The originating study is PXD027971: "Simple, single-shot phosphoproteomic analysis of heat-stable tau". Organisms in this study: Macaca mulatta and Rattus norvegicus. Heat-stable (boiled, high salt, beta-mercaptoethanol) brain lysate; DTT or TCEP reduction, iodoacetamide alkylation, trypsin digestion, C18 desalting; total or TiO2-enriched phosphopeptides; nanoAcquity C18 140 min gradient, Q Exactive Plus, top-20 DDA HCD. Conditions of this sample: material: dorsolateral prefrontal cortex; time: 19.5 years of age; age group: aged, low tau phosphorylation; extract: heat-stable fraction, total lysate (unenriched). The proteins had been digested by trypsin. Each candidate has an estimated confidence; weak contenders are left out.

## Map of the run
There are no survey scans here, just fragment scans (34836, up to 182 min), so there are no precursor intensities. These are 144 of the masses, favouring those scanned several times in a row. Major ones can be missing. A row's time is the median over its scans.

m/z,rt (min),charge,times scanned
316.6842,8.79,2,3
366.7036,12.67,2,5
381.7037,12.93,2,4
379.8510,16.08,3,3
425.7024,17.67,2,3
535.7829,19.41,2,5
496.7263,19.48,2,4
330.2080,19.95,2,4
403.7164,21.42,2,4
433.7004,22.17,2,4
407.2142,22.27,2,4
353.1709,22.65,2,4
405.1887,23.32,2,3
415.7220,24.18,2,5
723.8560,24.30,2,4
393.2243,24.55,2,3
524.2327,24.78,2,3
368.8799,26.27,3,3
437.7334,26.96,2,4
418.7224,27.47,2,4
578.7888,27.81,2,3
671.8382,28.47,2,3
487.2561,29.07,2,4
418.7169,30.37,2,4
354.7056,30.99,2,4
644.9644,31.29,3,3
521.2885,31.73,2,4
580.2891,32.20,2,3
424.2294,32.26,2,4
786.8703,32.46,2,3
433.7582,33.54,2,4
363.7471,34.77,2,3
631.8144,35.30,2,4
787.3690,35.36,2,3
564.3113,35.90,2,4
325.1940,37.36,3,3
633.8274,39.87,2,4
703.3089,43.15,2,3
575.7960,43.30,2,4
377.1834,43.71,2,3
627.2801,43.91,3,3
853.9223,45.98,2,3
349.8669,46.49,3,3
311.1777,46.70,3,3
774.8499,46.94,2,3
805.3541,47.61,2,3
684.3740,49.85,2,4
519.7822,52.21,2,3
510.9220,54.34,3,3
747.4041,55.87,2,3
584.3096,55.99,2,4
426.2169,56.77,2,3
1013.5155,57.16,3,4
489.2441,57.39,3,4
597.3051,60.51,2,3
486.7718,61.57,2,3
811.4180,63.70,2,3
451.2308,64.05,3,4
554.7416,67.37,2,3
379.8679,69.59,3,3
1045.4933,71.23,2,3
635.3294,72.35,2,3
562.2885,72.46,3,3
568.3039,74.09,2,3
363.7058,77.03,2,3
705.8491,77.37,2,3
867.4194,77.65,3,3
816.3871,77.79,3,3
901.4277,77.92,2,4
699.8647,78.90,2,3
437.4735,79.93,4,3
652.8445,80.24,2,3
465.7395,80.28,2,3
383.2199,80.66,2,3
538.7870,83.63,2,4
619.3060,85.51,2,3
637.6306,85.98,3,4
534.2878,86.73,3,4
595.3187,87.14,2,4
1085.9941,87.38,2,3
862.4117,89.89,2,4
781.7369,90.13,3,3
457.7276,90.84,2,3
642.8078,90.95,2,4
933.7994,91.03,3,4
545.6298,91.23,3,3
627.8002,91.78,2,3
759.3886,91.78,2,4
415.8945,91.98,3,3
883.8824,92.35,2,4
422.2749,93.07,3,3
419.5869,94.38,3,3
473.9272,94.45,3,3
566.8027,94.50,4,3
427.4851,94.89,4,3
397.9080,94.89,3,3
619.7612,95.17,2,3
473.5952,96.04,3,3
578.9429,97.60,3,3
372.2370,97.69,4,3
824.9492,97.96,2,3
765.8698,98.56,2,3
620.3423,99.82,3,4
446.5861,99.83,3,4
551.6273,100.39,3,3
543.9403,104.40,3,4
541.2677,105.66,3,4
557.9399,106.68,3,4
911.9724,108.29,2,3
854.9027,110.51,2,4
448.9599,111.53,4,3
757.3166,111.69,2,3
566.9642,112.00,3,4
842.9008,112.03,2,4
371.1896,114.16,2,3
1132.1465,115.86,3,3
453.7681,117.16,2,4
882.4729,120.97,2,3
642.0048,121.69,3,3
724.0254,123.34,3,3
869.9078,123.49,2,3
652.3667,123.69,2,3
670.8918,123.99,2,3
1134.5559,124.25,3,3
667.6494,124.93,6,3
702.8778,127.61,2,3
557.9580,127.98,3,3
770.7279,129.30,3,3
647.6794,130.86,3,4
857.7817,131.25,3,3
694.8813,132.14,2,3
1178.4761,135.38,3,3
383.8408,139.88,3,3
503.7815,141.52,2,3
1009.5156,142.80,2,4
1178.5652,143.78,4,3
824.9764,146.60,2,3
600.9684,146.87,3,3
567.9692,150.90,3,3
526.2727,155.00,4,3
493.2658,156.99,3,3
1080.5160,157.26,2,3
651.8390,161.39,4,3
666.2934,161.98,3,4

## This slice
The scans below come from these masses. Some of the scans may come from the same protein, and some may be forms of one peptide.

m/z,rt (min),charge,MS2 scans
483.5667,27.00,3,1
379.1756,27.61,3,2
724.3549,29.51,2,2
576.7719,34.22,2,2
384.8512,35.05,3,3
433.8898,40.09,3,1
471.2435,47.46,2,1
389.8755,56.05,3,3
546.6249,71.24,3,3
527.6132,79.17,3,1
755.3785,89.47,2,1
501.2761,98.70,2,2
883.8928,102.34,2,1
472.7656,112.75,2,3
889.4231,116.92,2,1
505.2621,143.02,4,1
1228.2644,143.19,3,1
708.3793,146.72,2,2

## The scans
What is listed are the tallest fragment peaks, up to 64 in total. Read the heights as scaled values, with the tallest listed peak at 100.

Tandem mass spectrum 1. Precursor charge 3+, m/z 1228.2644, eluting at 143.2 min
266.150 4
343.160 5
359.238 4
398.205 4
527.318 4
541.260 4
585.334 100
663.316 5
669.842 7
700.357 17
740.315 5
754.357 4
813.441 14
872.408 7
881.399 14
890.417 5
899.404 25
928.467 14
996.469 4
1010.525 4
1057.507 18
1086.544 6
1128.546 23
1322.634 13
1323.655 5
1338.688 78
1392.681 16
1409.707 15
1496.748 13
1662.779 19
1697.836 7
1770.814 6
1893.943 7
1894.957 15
Peak assignments:
585.334 → y5
1338.688 → y12
899.404 → b10
1128.546 → y10
1057.507 → y9
700.357 → y6
1392.681 → y13-NH3
1409.707 → y13
1894.957 → y18 M+1
881.399 → b10-H2O
813.441 → y7
928.467 → y8
1496.748 → y14
669.842 → y12²⁺
1697.836 → y16
1893.943 → y18
1770.814 → b19-H2O
343.160 → internal PSAS
266.150 → internal APP
359.238 → y3
541.260 → internal PTPSAS
ID: AEPTPSASSAPPASSLYSSPVNSSAPLAEDIDPELAR at M+1
Probability: 0.90
Protein: Hepatocyte growth factor-regulated tyrosine kinase substrate (HGS, A0A5F8A1X9)

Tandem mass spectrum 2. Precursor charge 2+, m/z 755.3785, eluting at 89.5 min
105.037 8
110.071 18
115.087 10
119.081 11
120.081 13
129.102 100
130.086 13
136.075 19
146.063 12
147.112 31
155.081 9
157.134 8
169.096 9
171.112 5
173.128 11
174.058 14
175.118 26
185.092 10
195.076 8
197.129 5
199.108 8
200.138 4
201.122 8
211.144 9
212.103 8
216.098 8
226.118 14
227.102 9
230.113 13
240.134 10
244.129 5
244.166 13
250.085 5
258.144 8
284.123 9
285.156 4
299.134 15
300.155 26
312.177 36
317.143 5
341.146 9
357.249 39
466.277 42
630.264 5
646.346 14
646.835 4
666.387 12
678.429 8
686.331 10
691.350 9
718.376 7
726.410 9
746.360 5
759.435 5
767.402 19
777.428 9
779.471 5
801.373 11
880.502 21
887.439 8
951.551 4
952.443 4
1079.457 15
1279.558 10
Peak assignments:
129.102 → y1-H2O
147.112 → y1
130.086 → y1-NH3
120.081 → imm F
718.376 → y6
746.360 → precursor-NH3²⁺
244.129 → y2-NH3
200.138 → b2
ID: AKDTFLDQEISNK at M+1
Probability: 0.35
Lower-ranked matches: AGYGGSHISGYATLR (0.20); AKDTFLDQEISN[+0.9840]K (0.05)
Protein: Nuclear speckle splicing regulatory protein 1 (NSRP1, A0A5F7ZR37), if the peptide is right

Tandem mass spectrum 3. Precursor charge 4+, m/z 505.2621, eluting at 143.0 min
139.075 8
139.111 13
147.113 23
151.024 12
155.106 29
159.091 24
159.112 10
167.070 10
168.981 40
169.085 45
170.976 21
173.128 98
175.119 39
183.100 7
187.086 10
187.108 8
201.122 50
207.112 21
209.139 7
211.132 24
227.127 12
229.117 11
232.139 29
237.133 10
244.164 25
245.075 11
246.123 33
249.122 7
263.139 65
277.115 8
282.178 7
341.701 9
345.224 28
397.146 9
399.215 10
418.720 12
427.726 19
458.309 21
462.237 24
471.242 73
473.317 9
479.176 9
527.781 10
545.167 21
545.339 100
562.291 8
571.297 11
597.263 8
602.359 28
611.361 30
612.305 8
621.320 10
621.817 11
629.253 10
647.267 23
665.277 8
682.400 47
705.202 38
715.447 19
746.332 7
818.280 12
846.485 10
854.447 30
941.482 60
Peak assignments:
545.339 → y5
173.128 → internal IS-CO
471.242 → y9²⁺
941.482 → y9
201.122 → internal IS
682.400 → y6
175.119 → y1
854.447 → y8
232.139 → y2
345.224 → y3
462.237 → y9-H2O²⁺
647.267 → b6-H2O
458.309 → y4
427.726 → y8²⁺
418.720 → y8-H2O²⁺
571.297 → y11²⁺
245.075 → internal ED
527.781 → y10²⁺
159.112 → a2
399.215 → y7²⁺
479.176 → internal SFED
397.146 → internal SGDH
341.701 → y6²⁺
665.277 → b6
562.291 → y16³⁺
277.115 → internal FE
187.108 → b2
746.332 → b7-H2O
249.122 → internal FE-CO
ID: VSFEDSVISLSGDHSIIGR
Probability: 0.99
Protein: Superoxide dismutase [Cu-Zn] (SOD1, Q8HXQ0)

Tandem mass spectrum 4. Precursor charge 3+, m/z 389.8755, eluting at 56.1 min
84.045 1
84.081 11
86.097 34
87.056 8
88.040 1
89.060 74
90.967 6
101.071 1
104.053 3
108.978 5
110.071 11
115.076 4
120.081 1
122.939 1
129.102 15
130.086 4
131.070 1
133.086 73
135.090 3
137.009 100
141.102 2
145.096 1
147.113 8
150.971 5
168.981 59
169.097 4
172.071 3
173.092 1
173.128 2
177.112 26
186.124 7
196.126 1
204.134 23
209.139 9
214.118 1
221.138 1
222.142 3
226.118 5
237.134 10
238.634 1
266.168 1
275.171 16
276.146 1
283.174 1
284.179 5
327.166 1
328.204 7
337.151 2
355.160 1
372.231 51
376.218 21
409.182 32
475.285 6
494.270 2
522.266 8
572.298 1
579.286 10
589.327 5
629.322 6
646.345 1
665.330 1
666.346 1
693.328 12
Peak assignments:
86.097 → imm L/I
409.182 → b4
204.134 → y2
376.218 → y4
275.171 → y3
129.102 → y1-H2O
693.328 → b7
84.081 → imm K-NH3
110.071 → imm H
237.134 → b2
579.286 → b6
209.139 → a2
147.113 → y1
522.266 → b5
87.056 → imm N
186.124 → y2-H2O
629.322 → y7-NH3
475.285 → y5
589.327 → y6
130.086 → y1-NH3
494.270 → a5
646.345 → y7
276.146 → b3-H2O
665.330 → a7
572.298 → y6-NH3
88.040 → imm D
ID: HVGDLGNVTAGK
Probability: 0.99
Protein: Superoxide dismutase [Cu-Zn] (SOD1, Q8HXQ0)

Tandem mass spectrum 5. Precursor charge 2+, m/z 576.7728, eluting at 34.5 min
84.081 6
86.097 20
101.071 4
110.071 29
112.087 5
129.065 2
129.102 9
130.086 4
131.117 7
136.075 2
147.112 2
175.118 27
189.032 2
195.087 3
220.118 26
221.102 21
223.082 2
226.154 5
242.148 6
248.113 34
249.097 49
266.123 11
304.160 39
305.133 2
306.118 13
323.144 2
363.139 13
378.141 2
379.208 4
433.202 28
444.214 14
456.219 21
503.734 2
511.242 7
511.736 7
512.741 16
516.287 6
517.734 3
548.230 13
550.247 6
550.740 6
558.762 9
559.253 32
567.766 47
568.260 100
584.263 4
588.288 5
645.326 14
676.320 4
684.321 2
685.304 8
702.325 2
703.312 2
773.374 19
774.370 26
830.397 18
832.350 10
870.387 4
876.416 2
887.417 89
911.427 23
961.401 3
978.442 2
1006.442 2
Peak assignments:
568.260 → precursor-NH3²⁺
887.417 → y8
249.097 → b2-NH3
567.766 → precursor-H2O²⁺
304.160 → y2
248.113 → b2-H2O
110.071 → imm H
433.202 → y3
175.118 → y1
773.374 → y6
830.397 → y7
512.741 → y9²⁺
444.214 → y8²⁺
306.118 → b3-NH3
363.139 → b4-NH3
548.230 → y4
266.123 → b2
832.350 → b8-NH3
84.081 → imm K-NH3
112.087 → imm R-NH3
588.288 → b6-NH3
226.154 → internal PK
870.387 → y8-NH3
676.320 → y5
101.071 → a1
961.401 → b9-NH3
195.087 → internal HG
703.312 → b7-NH3
323.144 → b3
503.734 → y9-H2O²⁺
702.325 → b7-H2O
305.133 → b3-H2O
ID: QHGGPKDEER
Probability: 0.99
Protein: Superoxide dismutase [Cu-Zn] (SOD1, Q8HXQ0)

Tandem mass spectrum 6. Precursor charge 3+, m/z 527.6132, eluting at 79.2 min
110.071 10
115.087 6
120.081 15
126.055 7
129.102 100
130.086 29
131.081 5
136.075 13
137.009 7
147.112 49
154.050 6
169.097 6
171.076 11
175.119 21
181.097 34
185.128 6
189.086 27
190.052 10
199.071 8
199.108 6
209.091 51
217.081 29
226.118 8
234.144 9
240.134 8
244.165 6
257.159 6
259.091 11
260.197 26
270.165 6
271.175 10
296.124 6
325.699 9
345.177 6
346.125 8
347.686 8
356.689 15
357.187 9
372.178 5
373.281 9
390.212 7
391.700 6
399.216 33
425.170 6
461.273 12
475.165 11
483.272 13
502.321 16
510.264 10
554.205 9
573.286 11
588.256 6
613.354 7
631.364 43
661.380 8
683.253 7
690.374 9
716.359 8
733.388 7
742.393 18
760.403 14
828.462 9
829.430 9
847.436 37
Peak assignments:
129.102 → y1-H2O
147.112 → y1
130.086 → y1-NH3
120.081 → imm F
510.264 → y4
234.144 → y2
829.430 → b7
226.118 → b2-H2O
716.359 → b6
733.388 → y12²⁺
345.177 → b3
ID: N[+0.9840]KTKENILEEFSK
Probability: 0.80
Lower-ranked matches: NKTKEN[+0.9840]ILEEFSK (0.15)
The site of the modification is ambiguous.
Protein: Heterogeneous nuclear ribonucleoprotein R isoform 1 (HNRNPR, H9YUC9)

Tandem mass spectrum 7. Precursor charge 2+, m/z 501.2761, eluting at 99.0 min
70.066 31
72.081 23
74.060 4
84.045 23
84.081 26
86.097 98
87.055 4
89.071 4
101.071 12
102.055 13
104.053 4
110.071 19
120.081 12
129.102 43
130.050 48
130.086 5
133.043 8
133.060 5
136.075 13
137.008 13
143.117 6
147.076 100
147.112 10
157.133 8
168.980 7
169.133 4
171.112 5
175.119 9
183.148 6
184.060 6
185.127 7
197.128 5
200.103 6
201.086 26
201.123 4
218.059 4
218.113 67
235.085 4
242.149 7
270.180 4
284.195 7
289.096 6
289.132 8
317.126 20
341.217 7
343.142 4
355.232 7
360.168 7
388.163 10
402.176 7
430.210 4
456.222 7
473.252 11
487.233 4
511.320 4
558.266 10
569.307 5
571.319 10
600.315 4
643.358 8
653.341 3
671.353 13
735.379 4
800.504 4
Peak assignments:
147.076 → y1
86.097 → imm L/I
218.113 → y2
130.050 → y1-NH3
201.086 → y2-NH3
84.045 → imm Q-NH3
72.081 → imm V
317.126 → internal C[+57.0215]GV
671.353 → b7
101.071 → imm Q
388.163 → internal AC[+57.0215]GV
643.358 → a7
133.043 → imm C(cam)
157.133 → a2
242.149 → internal GIA
284.195 → internal IGI
402.176 → b4
355.232 → internal IGIA
185.127 → b2
289.096 → internal AC[+57.0215]G
143.117 → internal IG-CO
200.103 → y2-H2O
171.112 → internal IG
218.059 → internal C[+57.0215]G
270.180 → internal GVI
430.210 → internal C[+57.0215]GVI
653.341 → b7-H2O
ID: LAC[+57.0215]GVIGIAQ
Probability: 0.98
Protein: Superoxide dismutase [Cu-Zn] (SOD1, Q8HXQ0)

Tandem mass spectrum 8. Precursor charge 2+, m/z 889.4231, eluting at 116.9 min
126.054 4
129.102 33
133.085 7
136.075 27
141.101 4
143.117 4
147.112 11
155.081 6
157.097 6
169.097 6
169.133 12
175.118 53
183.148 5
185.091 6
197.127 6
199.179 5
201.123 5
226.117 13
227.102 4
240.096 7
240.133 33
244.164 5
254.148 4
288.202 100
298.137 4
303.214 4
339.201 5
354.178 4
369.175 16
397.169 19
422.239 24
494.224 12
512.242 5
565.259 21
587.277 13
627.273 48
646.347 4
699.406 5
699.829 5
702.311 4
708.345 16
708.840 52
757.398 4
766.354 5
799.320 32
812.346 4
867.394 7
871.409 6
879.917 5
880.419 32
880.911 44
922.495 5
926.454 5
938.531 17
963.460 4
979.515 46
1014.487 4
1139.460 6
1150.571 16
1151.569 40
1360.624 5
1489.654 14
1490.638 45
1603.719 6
Peak assignments: nothing assigned
ID: not identified

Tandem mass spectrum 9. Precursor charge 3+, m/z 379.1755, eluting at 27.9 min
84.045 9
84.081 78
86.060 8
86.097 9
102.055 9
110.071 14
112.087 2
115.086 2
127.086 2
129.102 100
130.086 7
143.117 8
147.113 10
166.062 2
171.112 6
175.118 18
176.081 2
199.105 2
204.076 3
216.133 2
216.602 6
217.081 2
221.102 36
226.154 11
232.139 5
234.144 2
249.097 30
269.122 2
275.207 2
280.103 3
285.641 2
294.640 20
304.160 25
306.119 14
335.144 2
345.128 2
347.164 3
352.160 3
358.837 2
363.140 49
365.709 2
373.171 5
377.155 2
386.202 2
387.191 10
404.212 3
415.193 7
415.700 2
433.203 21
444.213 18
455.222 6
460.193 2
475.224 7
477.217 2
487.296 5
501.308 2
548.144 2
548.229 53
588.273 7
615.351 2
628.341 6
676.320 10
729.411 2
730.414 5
Relative to scan 5, this peptide measures about 17.03 Da lighter. The peaks in common include scan 5's y1, y2, y3, y4, y5 and y8²⁺. Moved by the same mass: scan 5's b2 to 249.097, b3 to 306.119.
Peak assignments:
84.081 → imm K-NH3
548.229 → y4
363.140 → b4
221.102 → a2
249.097 → b2
304.160 → y2
433.203 → y3
175.118 → y1
444.213 → y8²⁺
110.071 → imm H
306.119 → b3
226.154 → internal PK
387.191 → y6²⁺
676.320 → y5
102.055 → imm E
84.045 → a1
415.193 → y3-H2O
373.171 → precursor-H2O³⁺
352.160 → b7²⁺
460.193 → b5
345.128 → b4-H2O
112.087 → imm R-NH3
285.641 → b6-H2O²⁺
415.700 → y7²⁺
335.144 → a4
ID: [-17.0265]-QHGGPKDEER
Probability: 0.99
Protein: Superoxide dismutase [Cu-Zn] (SOD1, Q8HXQ0)

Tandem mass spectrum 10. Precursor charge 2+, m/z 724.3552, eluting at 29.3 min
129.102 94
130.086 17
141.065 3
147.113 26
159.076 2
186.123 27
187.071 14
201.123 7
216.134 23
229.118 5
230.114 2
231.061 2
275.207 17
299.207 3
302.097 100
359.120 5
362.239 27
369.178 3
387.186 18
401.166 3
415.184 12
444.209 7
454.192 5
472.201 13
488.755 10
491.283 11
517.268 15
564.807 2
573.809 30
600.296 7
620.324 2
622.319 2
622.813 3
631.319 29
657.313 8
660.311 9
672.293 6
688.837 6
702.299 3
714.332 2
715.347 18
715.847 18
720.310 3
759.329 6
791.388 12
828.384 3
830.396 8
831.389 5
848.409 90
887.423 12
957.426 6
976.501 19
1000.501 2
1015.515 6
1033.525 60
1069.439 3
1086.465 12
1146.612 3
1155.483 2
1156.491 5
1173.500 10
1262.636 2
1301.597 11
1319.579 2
Peak assignments:
302.097 → b3
129.102 → y1-H2O
848.409 → y8
1033.525 → y10
573.809 → y11²⁺
631.319 → y12²⁺
186.123 → internal GK
362.239 → y3
147.113 → y1
216.134 → internal SK
976.501 → y9
715.847 → precursor-NH3²⁺
387.186 → a4
715.347 → precursor-H2O²⁺
275.207 → y2
130.086 → y1-NH3
517.268 → y10²⁺
187.071 → b2
472.201 → b5
415.184 → b4
1086.465 → b11
791.388 → y7
1301.597 → b13
491.283 → y4
488.755 → y9²⁺
1173.500 → b12
657.313 → b7
830.396 → y8-H2O
600.296 → b6
444.209 → a5
201.123 → internal DL-CO
957.426 → b10
688.837 → y13²⁺
1015.515 → y10-H2O
454.192 → b5-H2O
831.389 → y8-NH3
229.118 → internal DL
622.813 → y12-NH3²⁺
299.207 → internal LGK
828.384 → b9
1069.439 → b11-NH3
401.166 → internal DDLG
1146.612 → y11
564.807 → y11-H2O²⁺
231.061 → internal DD
620.324 → y5
159.076 → a2
1155.483 → b12-H2O
622.319 → y12-H2O²⁺
ID: ADDLGKGGNEESKK
Probability: 0.99
Protein: Superoxide dismutase [Cu-Zn] (SOD1, Q8HXQ0)

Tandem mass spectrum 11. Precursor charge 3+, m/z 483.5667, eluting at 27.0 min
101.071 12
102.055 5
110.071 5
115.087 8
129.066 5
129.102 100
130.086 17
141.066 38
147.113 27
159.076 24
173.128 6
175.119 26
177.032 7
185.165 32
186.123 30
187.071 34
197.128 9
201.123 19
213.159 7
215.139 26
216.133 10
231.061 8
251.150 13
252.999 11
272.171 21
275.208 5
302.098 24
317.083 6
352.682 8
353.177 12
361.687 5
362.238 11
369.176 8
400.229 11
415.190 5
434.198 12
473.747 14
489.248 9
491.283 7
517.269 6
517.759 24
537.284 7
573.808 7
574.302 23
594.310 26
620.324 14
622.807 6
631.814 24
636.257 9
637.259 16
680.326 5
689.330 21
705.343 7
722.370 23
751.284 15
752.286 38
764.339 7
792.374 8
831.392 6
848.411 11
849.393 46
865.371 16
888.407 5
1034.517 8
Relative to scan 10, this peptide measures about 0.98 Da heavier. The peaks in common include scan 10's b2, b3, y1, y2, y3, y4 and y5. Shifted by that mass, divided by the ion's charge: that scan's y7 to 792.374, y8 to 849.393, y9²⁺ to 489.248, y10 to 1034.517, y10²⁺ to 517.759.
Peak assignments:
129.102 → y1-H2O
849.393 → y8
187.071 → b2
147.113 → y1
631.814 → y12²⁺
159.076 → a2
302.098 → b3
517.759 → y10²⁺
574.302 → y11²⁺
689.330 → y13²⁺
130.086 → y1-NH3
620.324 → y5
362.238 → y3
489.248 → y9²⁺
792.374 → y7
1034.517 → y10
491.283 → y4
622.807 → y12-H2O²⁺
102.055 → imm E
680.326 → y13-H2O²⁺
275.208 → y2
ID: ADDLGKGGN[+0.9840]EESKK
Probability: 0.98
Protein: Superoxide dismutase [Cu-Zn] (SOD1, Q8HXQ0)

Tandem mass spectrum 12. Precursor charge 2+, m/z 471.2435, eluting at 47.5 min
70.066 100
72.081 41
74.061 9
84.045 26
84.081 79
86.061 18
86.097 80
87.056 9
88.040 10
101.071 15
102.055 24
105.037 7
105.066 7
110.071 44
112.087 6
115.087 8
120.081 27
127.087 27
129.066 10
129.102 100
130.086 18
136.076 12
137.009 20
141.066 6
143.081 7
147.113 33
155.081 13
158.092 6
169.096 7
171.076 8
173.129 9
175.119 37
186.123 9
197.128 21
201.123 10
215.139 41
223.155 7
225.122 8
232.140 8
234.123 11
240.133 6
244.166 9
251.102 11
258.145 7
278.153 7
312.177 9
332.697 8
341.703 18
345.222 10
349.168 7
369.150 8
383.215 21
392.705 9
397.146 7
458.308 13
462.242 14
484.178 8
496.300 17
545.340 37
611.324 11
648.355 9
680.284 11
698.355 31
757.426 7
Relative to scan 3, the neutral mass is about 1076.55 Da lighter. Recurring here: that scan's y1, y2, y3, y4, y5 and y6²⁺.
Peak assignments:
86.097 → imm L/I
110.071 → imm H
545.340 → y5
175.119 → y1
341.703 → y6²⁺
462.242 → precursor-H2O²⁺
458.308 → y4
88.040 → imm D
345.222 → y3
232.140 → y2
369.150 → a4
332.697 → y6-H2O²⁺
484.178 → b5
397.146 → b4
112.087 → imm R-NH3
158.092 → y1-NH3
ID: SGDHSIIGR
Probability: 0.99
Protein: Superoxide dismutase [Cu-Zn] (SOD1, Q8HXQ0)

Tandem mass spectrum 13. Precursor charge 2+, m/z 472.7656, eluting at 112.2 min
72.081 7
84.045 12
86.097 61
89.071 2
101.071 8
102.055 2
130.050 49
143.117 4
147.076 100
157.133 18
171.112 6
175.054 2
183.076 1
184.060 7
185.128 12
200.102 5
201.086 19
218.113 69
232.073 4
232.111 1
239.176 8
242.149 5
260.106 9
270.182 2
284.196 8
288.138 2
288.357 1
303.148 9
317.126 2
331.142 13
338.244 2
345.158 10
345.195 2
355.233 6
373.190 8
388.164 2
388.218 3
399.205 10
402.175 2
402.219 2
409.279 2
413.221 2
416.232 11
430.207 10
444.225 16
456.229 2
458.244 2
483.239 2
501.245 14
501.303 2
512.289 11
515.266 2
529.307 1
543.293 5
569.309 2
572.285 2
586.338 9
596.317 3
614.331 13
Relative to scan 7, the neutral mass is about 57.02 Da lighter. Recurring here: scan 7's b2, y1 and y2. Shifted by that mass: that scan's b4 to 345.158, b7 to 614.331.
Peak assignments:
147.076 → y1
218.113 → y2
86.097 → imm L/I
130.050 → y1-NH3
201.086 → y2-NH3
157.133 → a2
444.225 → b5
331.142 → internal ACGV
614.331 → b7
185.128 → b2
84.045 → imm Q-NH3
416.232 → a5
345.158 → b4
260.106 → internal CGV
586.338 → a7
373.190 → internal CGVI
101.071 → imm Q
284.196 → internal IGI
72.081 → imm V
355.233 → internal IGIA
171.112 → internal IG
242.149 → internal GIA
200.102 → y2-H2O
143.117 → internal IG-CO
232.073 → internal ACG
388.218 → y4
596.317 → b7-H2O
288.138 → b3
270.182 → internal GVI
501.303 → y5
175.054 → internal AC
ID: LACGVIGIAQ
Probability: 0.99
Protein: Superoxide dismutase [Cu-Zn] (SOD1, Q8HXQ0)

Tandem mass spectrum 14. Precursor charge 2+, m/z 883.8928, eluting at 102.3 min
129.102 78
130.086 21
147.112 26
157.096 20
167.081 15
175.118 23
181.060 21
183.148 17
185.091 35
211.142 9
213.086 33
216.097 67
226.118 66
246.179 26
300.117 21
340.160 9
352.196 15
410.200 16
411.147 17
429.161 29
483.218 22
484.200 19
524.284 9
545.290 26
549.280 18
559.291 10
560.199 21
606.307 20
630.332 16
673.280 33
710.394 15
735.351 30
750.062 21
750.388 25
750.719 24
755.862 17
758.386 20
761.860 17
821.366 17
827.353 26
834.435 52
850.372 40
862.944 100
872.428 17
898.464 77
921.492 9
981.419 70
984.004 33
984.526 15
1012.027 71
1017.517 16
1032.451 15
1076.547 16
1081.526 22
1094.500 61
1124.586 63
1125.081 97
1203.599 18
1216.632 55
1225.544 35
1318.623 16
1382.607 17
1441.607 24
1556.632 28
Peak assignments:
129.102 → y1-H2O
981.419 → y9
1094.500 → y10
850.372 → y8
1225.544 → y11
673.280 → b6
735.351 → y7
429.161 → internal PDSE
1556.632 → y14
147.112 → y1
827.353 → y15²⁺
246.179 → y2
1441.607 → y13
560.199 → internal PDSEM
130.086 → y1-NH3
300.117 → internal PDS
606.307 → y6
549.280 → y5
183.148 → a2
1032.451 → b9
211.142 → b2
ID: IPDSEMLMDEGTSDVK
Probability: 0.99
Protein: Family with sequence similarity 169 member A (FAM169A, G7MUR4)

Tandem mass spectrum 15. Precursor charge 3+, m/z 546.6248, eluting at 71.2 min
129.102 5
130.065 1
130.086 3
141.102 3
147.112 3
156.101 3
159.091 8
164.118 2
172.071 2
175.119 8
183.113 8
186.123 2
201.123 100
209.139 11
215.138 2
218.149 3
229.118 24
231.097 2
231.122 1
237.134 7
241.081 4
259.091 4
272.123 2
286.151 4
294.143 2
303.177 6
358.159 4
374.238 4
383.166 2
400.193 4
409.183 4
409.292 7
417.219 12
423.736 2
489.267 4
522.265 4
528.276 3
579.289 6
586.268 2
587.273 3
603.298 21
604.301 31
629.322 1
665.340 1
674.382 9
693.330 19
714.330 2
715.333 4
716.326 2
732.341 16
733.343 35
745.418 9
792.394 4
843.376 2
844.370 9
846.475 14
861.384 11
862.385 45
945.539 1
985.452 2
Relative to scan 4, this peptide measures about 470.25 Da heavier. Shared peaks include that scan's b2, b4, b5, b6, b7 and y1. Moved by the same mass: that scan's y2 to 674.382 (y7 here), y3 to 745.418 (y8 here), y4 to 846.475 (y9 here), y5 to 945.539 (y10 here).
Peak assignments:
201.123 → y2-NH3
693.330 → b7
846.475 → y9
209.139 → a2
745.418 → y8
674.382 → y7
237.134 → b2
579.289 → b6
129.102 → y1-H2O
522.265 → b5
374.238 → y4
409.183 → b4
792.394 → b8
489.267 → y5
147.112 → y1
218.149 → y2
130.086 → y1-NH3
423.736 → y9²⁺
272.123 → internal VGD
665.340 → a7
945.539 → y10
ID: HVGDLGNVTAGKDGVAK
Probability: 0.99
Protein: Superoxide dismutase [Cu-Zn] (SOD1, Q8HXQ0)
Further peaks fit a co-eluting peptide: DLEEWNQR [z=2] - y1 175.119, b2 229.118, y2 303.177, b3 358.159, y3 417.219, y4 603.298, y5 732.341, y6 861.384

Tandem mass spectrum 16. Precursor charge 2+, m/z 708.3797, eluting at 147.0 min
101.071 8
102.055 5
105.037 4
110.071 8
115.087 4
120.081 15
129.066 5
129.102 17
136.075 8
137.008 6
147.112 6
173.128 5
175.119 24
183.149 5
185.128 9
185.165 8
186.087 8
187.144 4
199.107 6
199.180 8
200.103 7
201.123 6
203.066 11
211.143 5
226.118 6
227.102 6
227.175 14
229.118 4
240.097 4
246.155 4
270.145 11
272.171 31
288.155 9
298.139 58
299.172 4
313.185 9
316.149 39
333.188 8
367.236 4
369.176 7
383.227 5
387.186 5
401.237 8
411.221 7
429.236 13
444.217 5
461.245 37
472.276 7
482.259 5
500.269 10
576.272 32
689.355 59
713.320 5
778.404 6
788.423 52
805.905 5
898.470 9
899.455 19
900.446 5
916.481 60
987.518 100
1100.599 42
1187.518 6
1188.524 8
Peak assignments:
689.355 → y5
788.423 → y6
576.272 → y4
129.102 → y1-H2O
313.185 → b4
333.188 → y2
147.112 → y1
102.055 → imm E
ID: AVAAEVSVLENWK
Probability: 0.99
Protein: E3 ubiquitin-protein ligase TTC3 (Ttc3, D3ZSP7, Rattus norvegicus)

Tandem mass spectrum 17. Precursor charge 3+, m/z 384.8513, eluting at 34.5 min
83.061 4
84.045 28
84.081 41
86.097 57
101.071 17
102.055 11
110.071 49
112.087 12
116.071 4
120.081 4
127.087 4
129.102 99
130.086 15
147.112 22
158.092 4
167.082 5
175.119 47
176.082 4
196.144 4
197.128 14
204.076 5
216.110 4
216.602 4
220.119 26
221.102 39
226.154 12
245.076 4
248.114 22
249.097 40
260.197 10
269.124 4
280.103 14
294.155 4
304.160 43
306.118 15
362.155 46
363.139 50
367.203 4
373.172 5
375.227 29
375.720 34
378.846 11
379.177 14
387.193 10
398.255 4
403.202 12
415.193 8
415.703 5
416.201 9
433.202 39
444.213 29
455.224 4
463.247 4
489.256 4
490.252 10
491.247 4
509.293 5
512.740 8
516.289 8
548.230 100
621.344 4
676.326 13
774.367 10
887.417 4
The same neutral mass as scan 5, in a different charge state and at about the same time. The peaks in common include scan 5's y1, y2, y3, y4, y5, y8, y8²⁺ and y9²⁺.
Peak assignments:
548.230 → y4
363.139 → b4-NH3
110.071 → imm H
175.119 → y1
362.155 → b4-H2O
304.160 → y2
84.081 → imm K-NH3
249.097 → b2-NH3
433.202 → y3
444.213 → y8²⁺
84.045 → imm E-H2O
248.114 → b2-H2O
101.071 → a1
306.118 → b3-NH3
379.177 → precursor-NH3³⁺
676.326 → y5
226.154 → internal PK
112.087 → imm R-NH3
378.846 → precursor-H2O³⁺
102.055 → imm E
387.193 → y6²⁺
415.193 → y3-H2O
512.740 → y9²⁺
373.172 → internal KDE
415.703 → y7²⁺
158.092 → y1-NH3
294.155 → b6-H2O²⁺
245.076 → internal DE
887.417 → y8
ID: QHGGPKDEER
Probability: 0.99
Protein: Superoxide dismutase [Cu-Zn] (SOD1, Q8HXQ0)

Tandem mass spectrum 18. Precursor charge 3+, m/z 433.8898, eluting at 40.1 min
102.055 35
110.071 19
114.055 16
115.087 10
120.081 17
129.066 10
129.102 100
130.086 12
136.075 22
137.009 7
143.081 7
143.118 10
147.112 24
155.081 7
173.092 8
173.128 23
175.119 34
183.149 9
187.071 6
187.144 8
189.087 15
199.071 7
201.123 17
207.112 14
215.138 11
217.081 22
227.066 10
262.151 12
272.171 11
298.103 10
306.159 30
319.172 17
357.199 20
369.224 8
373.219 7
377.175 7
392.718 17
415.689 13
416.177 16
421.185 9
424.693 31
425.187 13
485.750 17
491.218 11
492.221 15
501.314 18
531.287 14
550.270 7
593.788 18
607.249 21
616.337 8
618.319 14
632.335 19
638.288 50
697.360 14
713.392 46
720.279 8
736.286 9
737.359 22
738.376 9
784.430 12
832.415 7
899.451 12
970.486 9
Peak assignments:
713.392 → y6
102.055 → imm E
175.119 → y1
173.128 → a2
357.199 → y6²⁺
501.314 → y4
593.788 → y11²⁺
201.123 → b2
392.718 → y7²⁺
485.750 → y9²⁺
784.430 → y7
899.451 → y8
272.171 → y2
970.486 → y9
616.337 → y5
373.219 → y3
550.270 → y10²⁺
ID: LSEADAPDKTPR
Probability: 0.99
Protein: Family with sequence similarity 169 member A (FAM169A, G7MUR4)

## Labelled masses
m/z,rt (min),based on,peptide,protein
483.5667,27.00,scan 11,ADDLGKGGN[+0.9840]EESKK,SOD1
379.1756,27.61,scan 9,[-17.0265]-QHGGPKDEER,SOD1
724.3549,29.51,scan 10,ADDLGKGGNEESKK,SOD1
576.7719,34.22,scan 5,QHGGPKDEER,SOD1
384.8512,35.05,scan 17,QHGGPKDEER,SOD1
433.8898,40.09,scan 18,LSEADAPDKTPR,FAM169A
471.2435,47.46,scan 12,SGDHSIIGR,SOD1
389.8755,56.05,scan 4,HVGDLGNVTAGK,SOD1
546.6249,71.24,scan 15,HVGDLGNVTAGKDGVAK,SOD1
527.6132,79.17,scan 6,N[+0.9840]KTKENILEEFSK (site uncertain),HNRNPR
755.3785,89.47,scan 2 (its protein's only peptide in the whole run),AKDTFLDQEISNK at M+1 (only a guess),"NSRP1, if the peptide is right (rests on one peptide)"
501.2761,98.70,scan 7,LAC[+57.0215]GVIGIAQ,SOD1
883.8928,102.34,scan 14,IPDSEMLMDEGTSDVK,FAM169A
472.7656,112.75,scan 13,LACGVIGIAQ,SOD1
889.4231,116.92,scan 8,unlabelled,-
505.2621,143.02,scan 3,VSFEDSVISLSGDHSIIGR,SOD1
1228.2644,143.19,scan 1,AEPTPSASSAPPASSLYSSPVNSSAPLAEDIDPELAR at M+1,HGS
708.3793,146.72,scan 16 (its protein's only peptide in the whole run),AVAAEVSVLENWK,Ttc3 (rests on one peptide)

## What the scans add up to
- Scans 3, 4, 5, 7, 9, 10, 11, 12, 13, 15 and 17: 7 peptides of Superoxide dismutase [Cu-Zn] (SOD1, Q8HXQ0). These scans cover residues 71-116, 124-137 and 145-154 of its 154 residues.
- Scans 14 and 18: 2 peptides of Family with sequence similarity 169 member A (FAM169A, G7MUR4). These scans cover residues 480-507 of its 670 residues.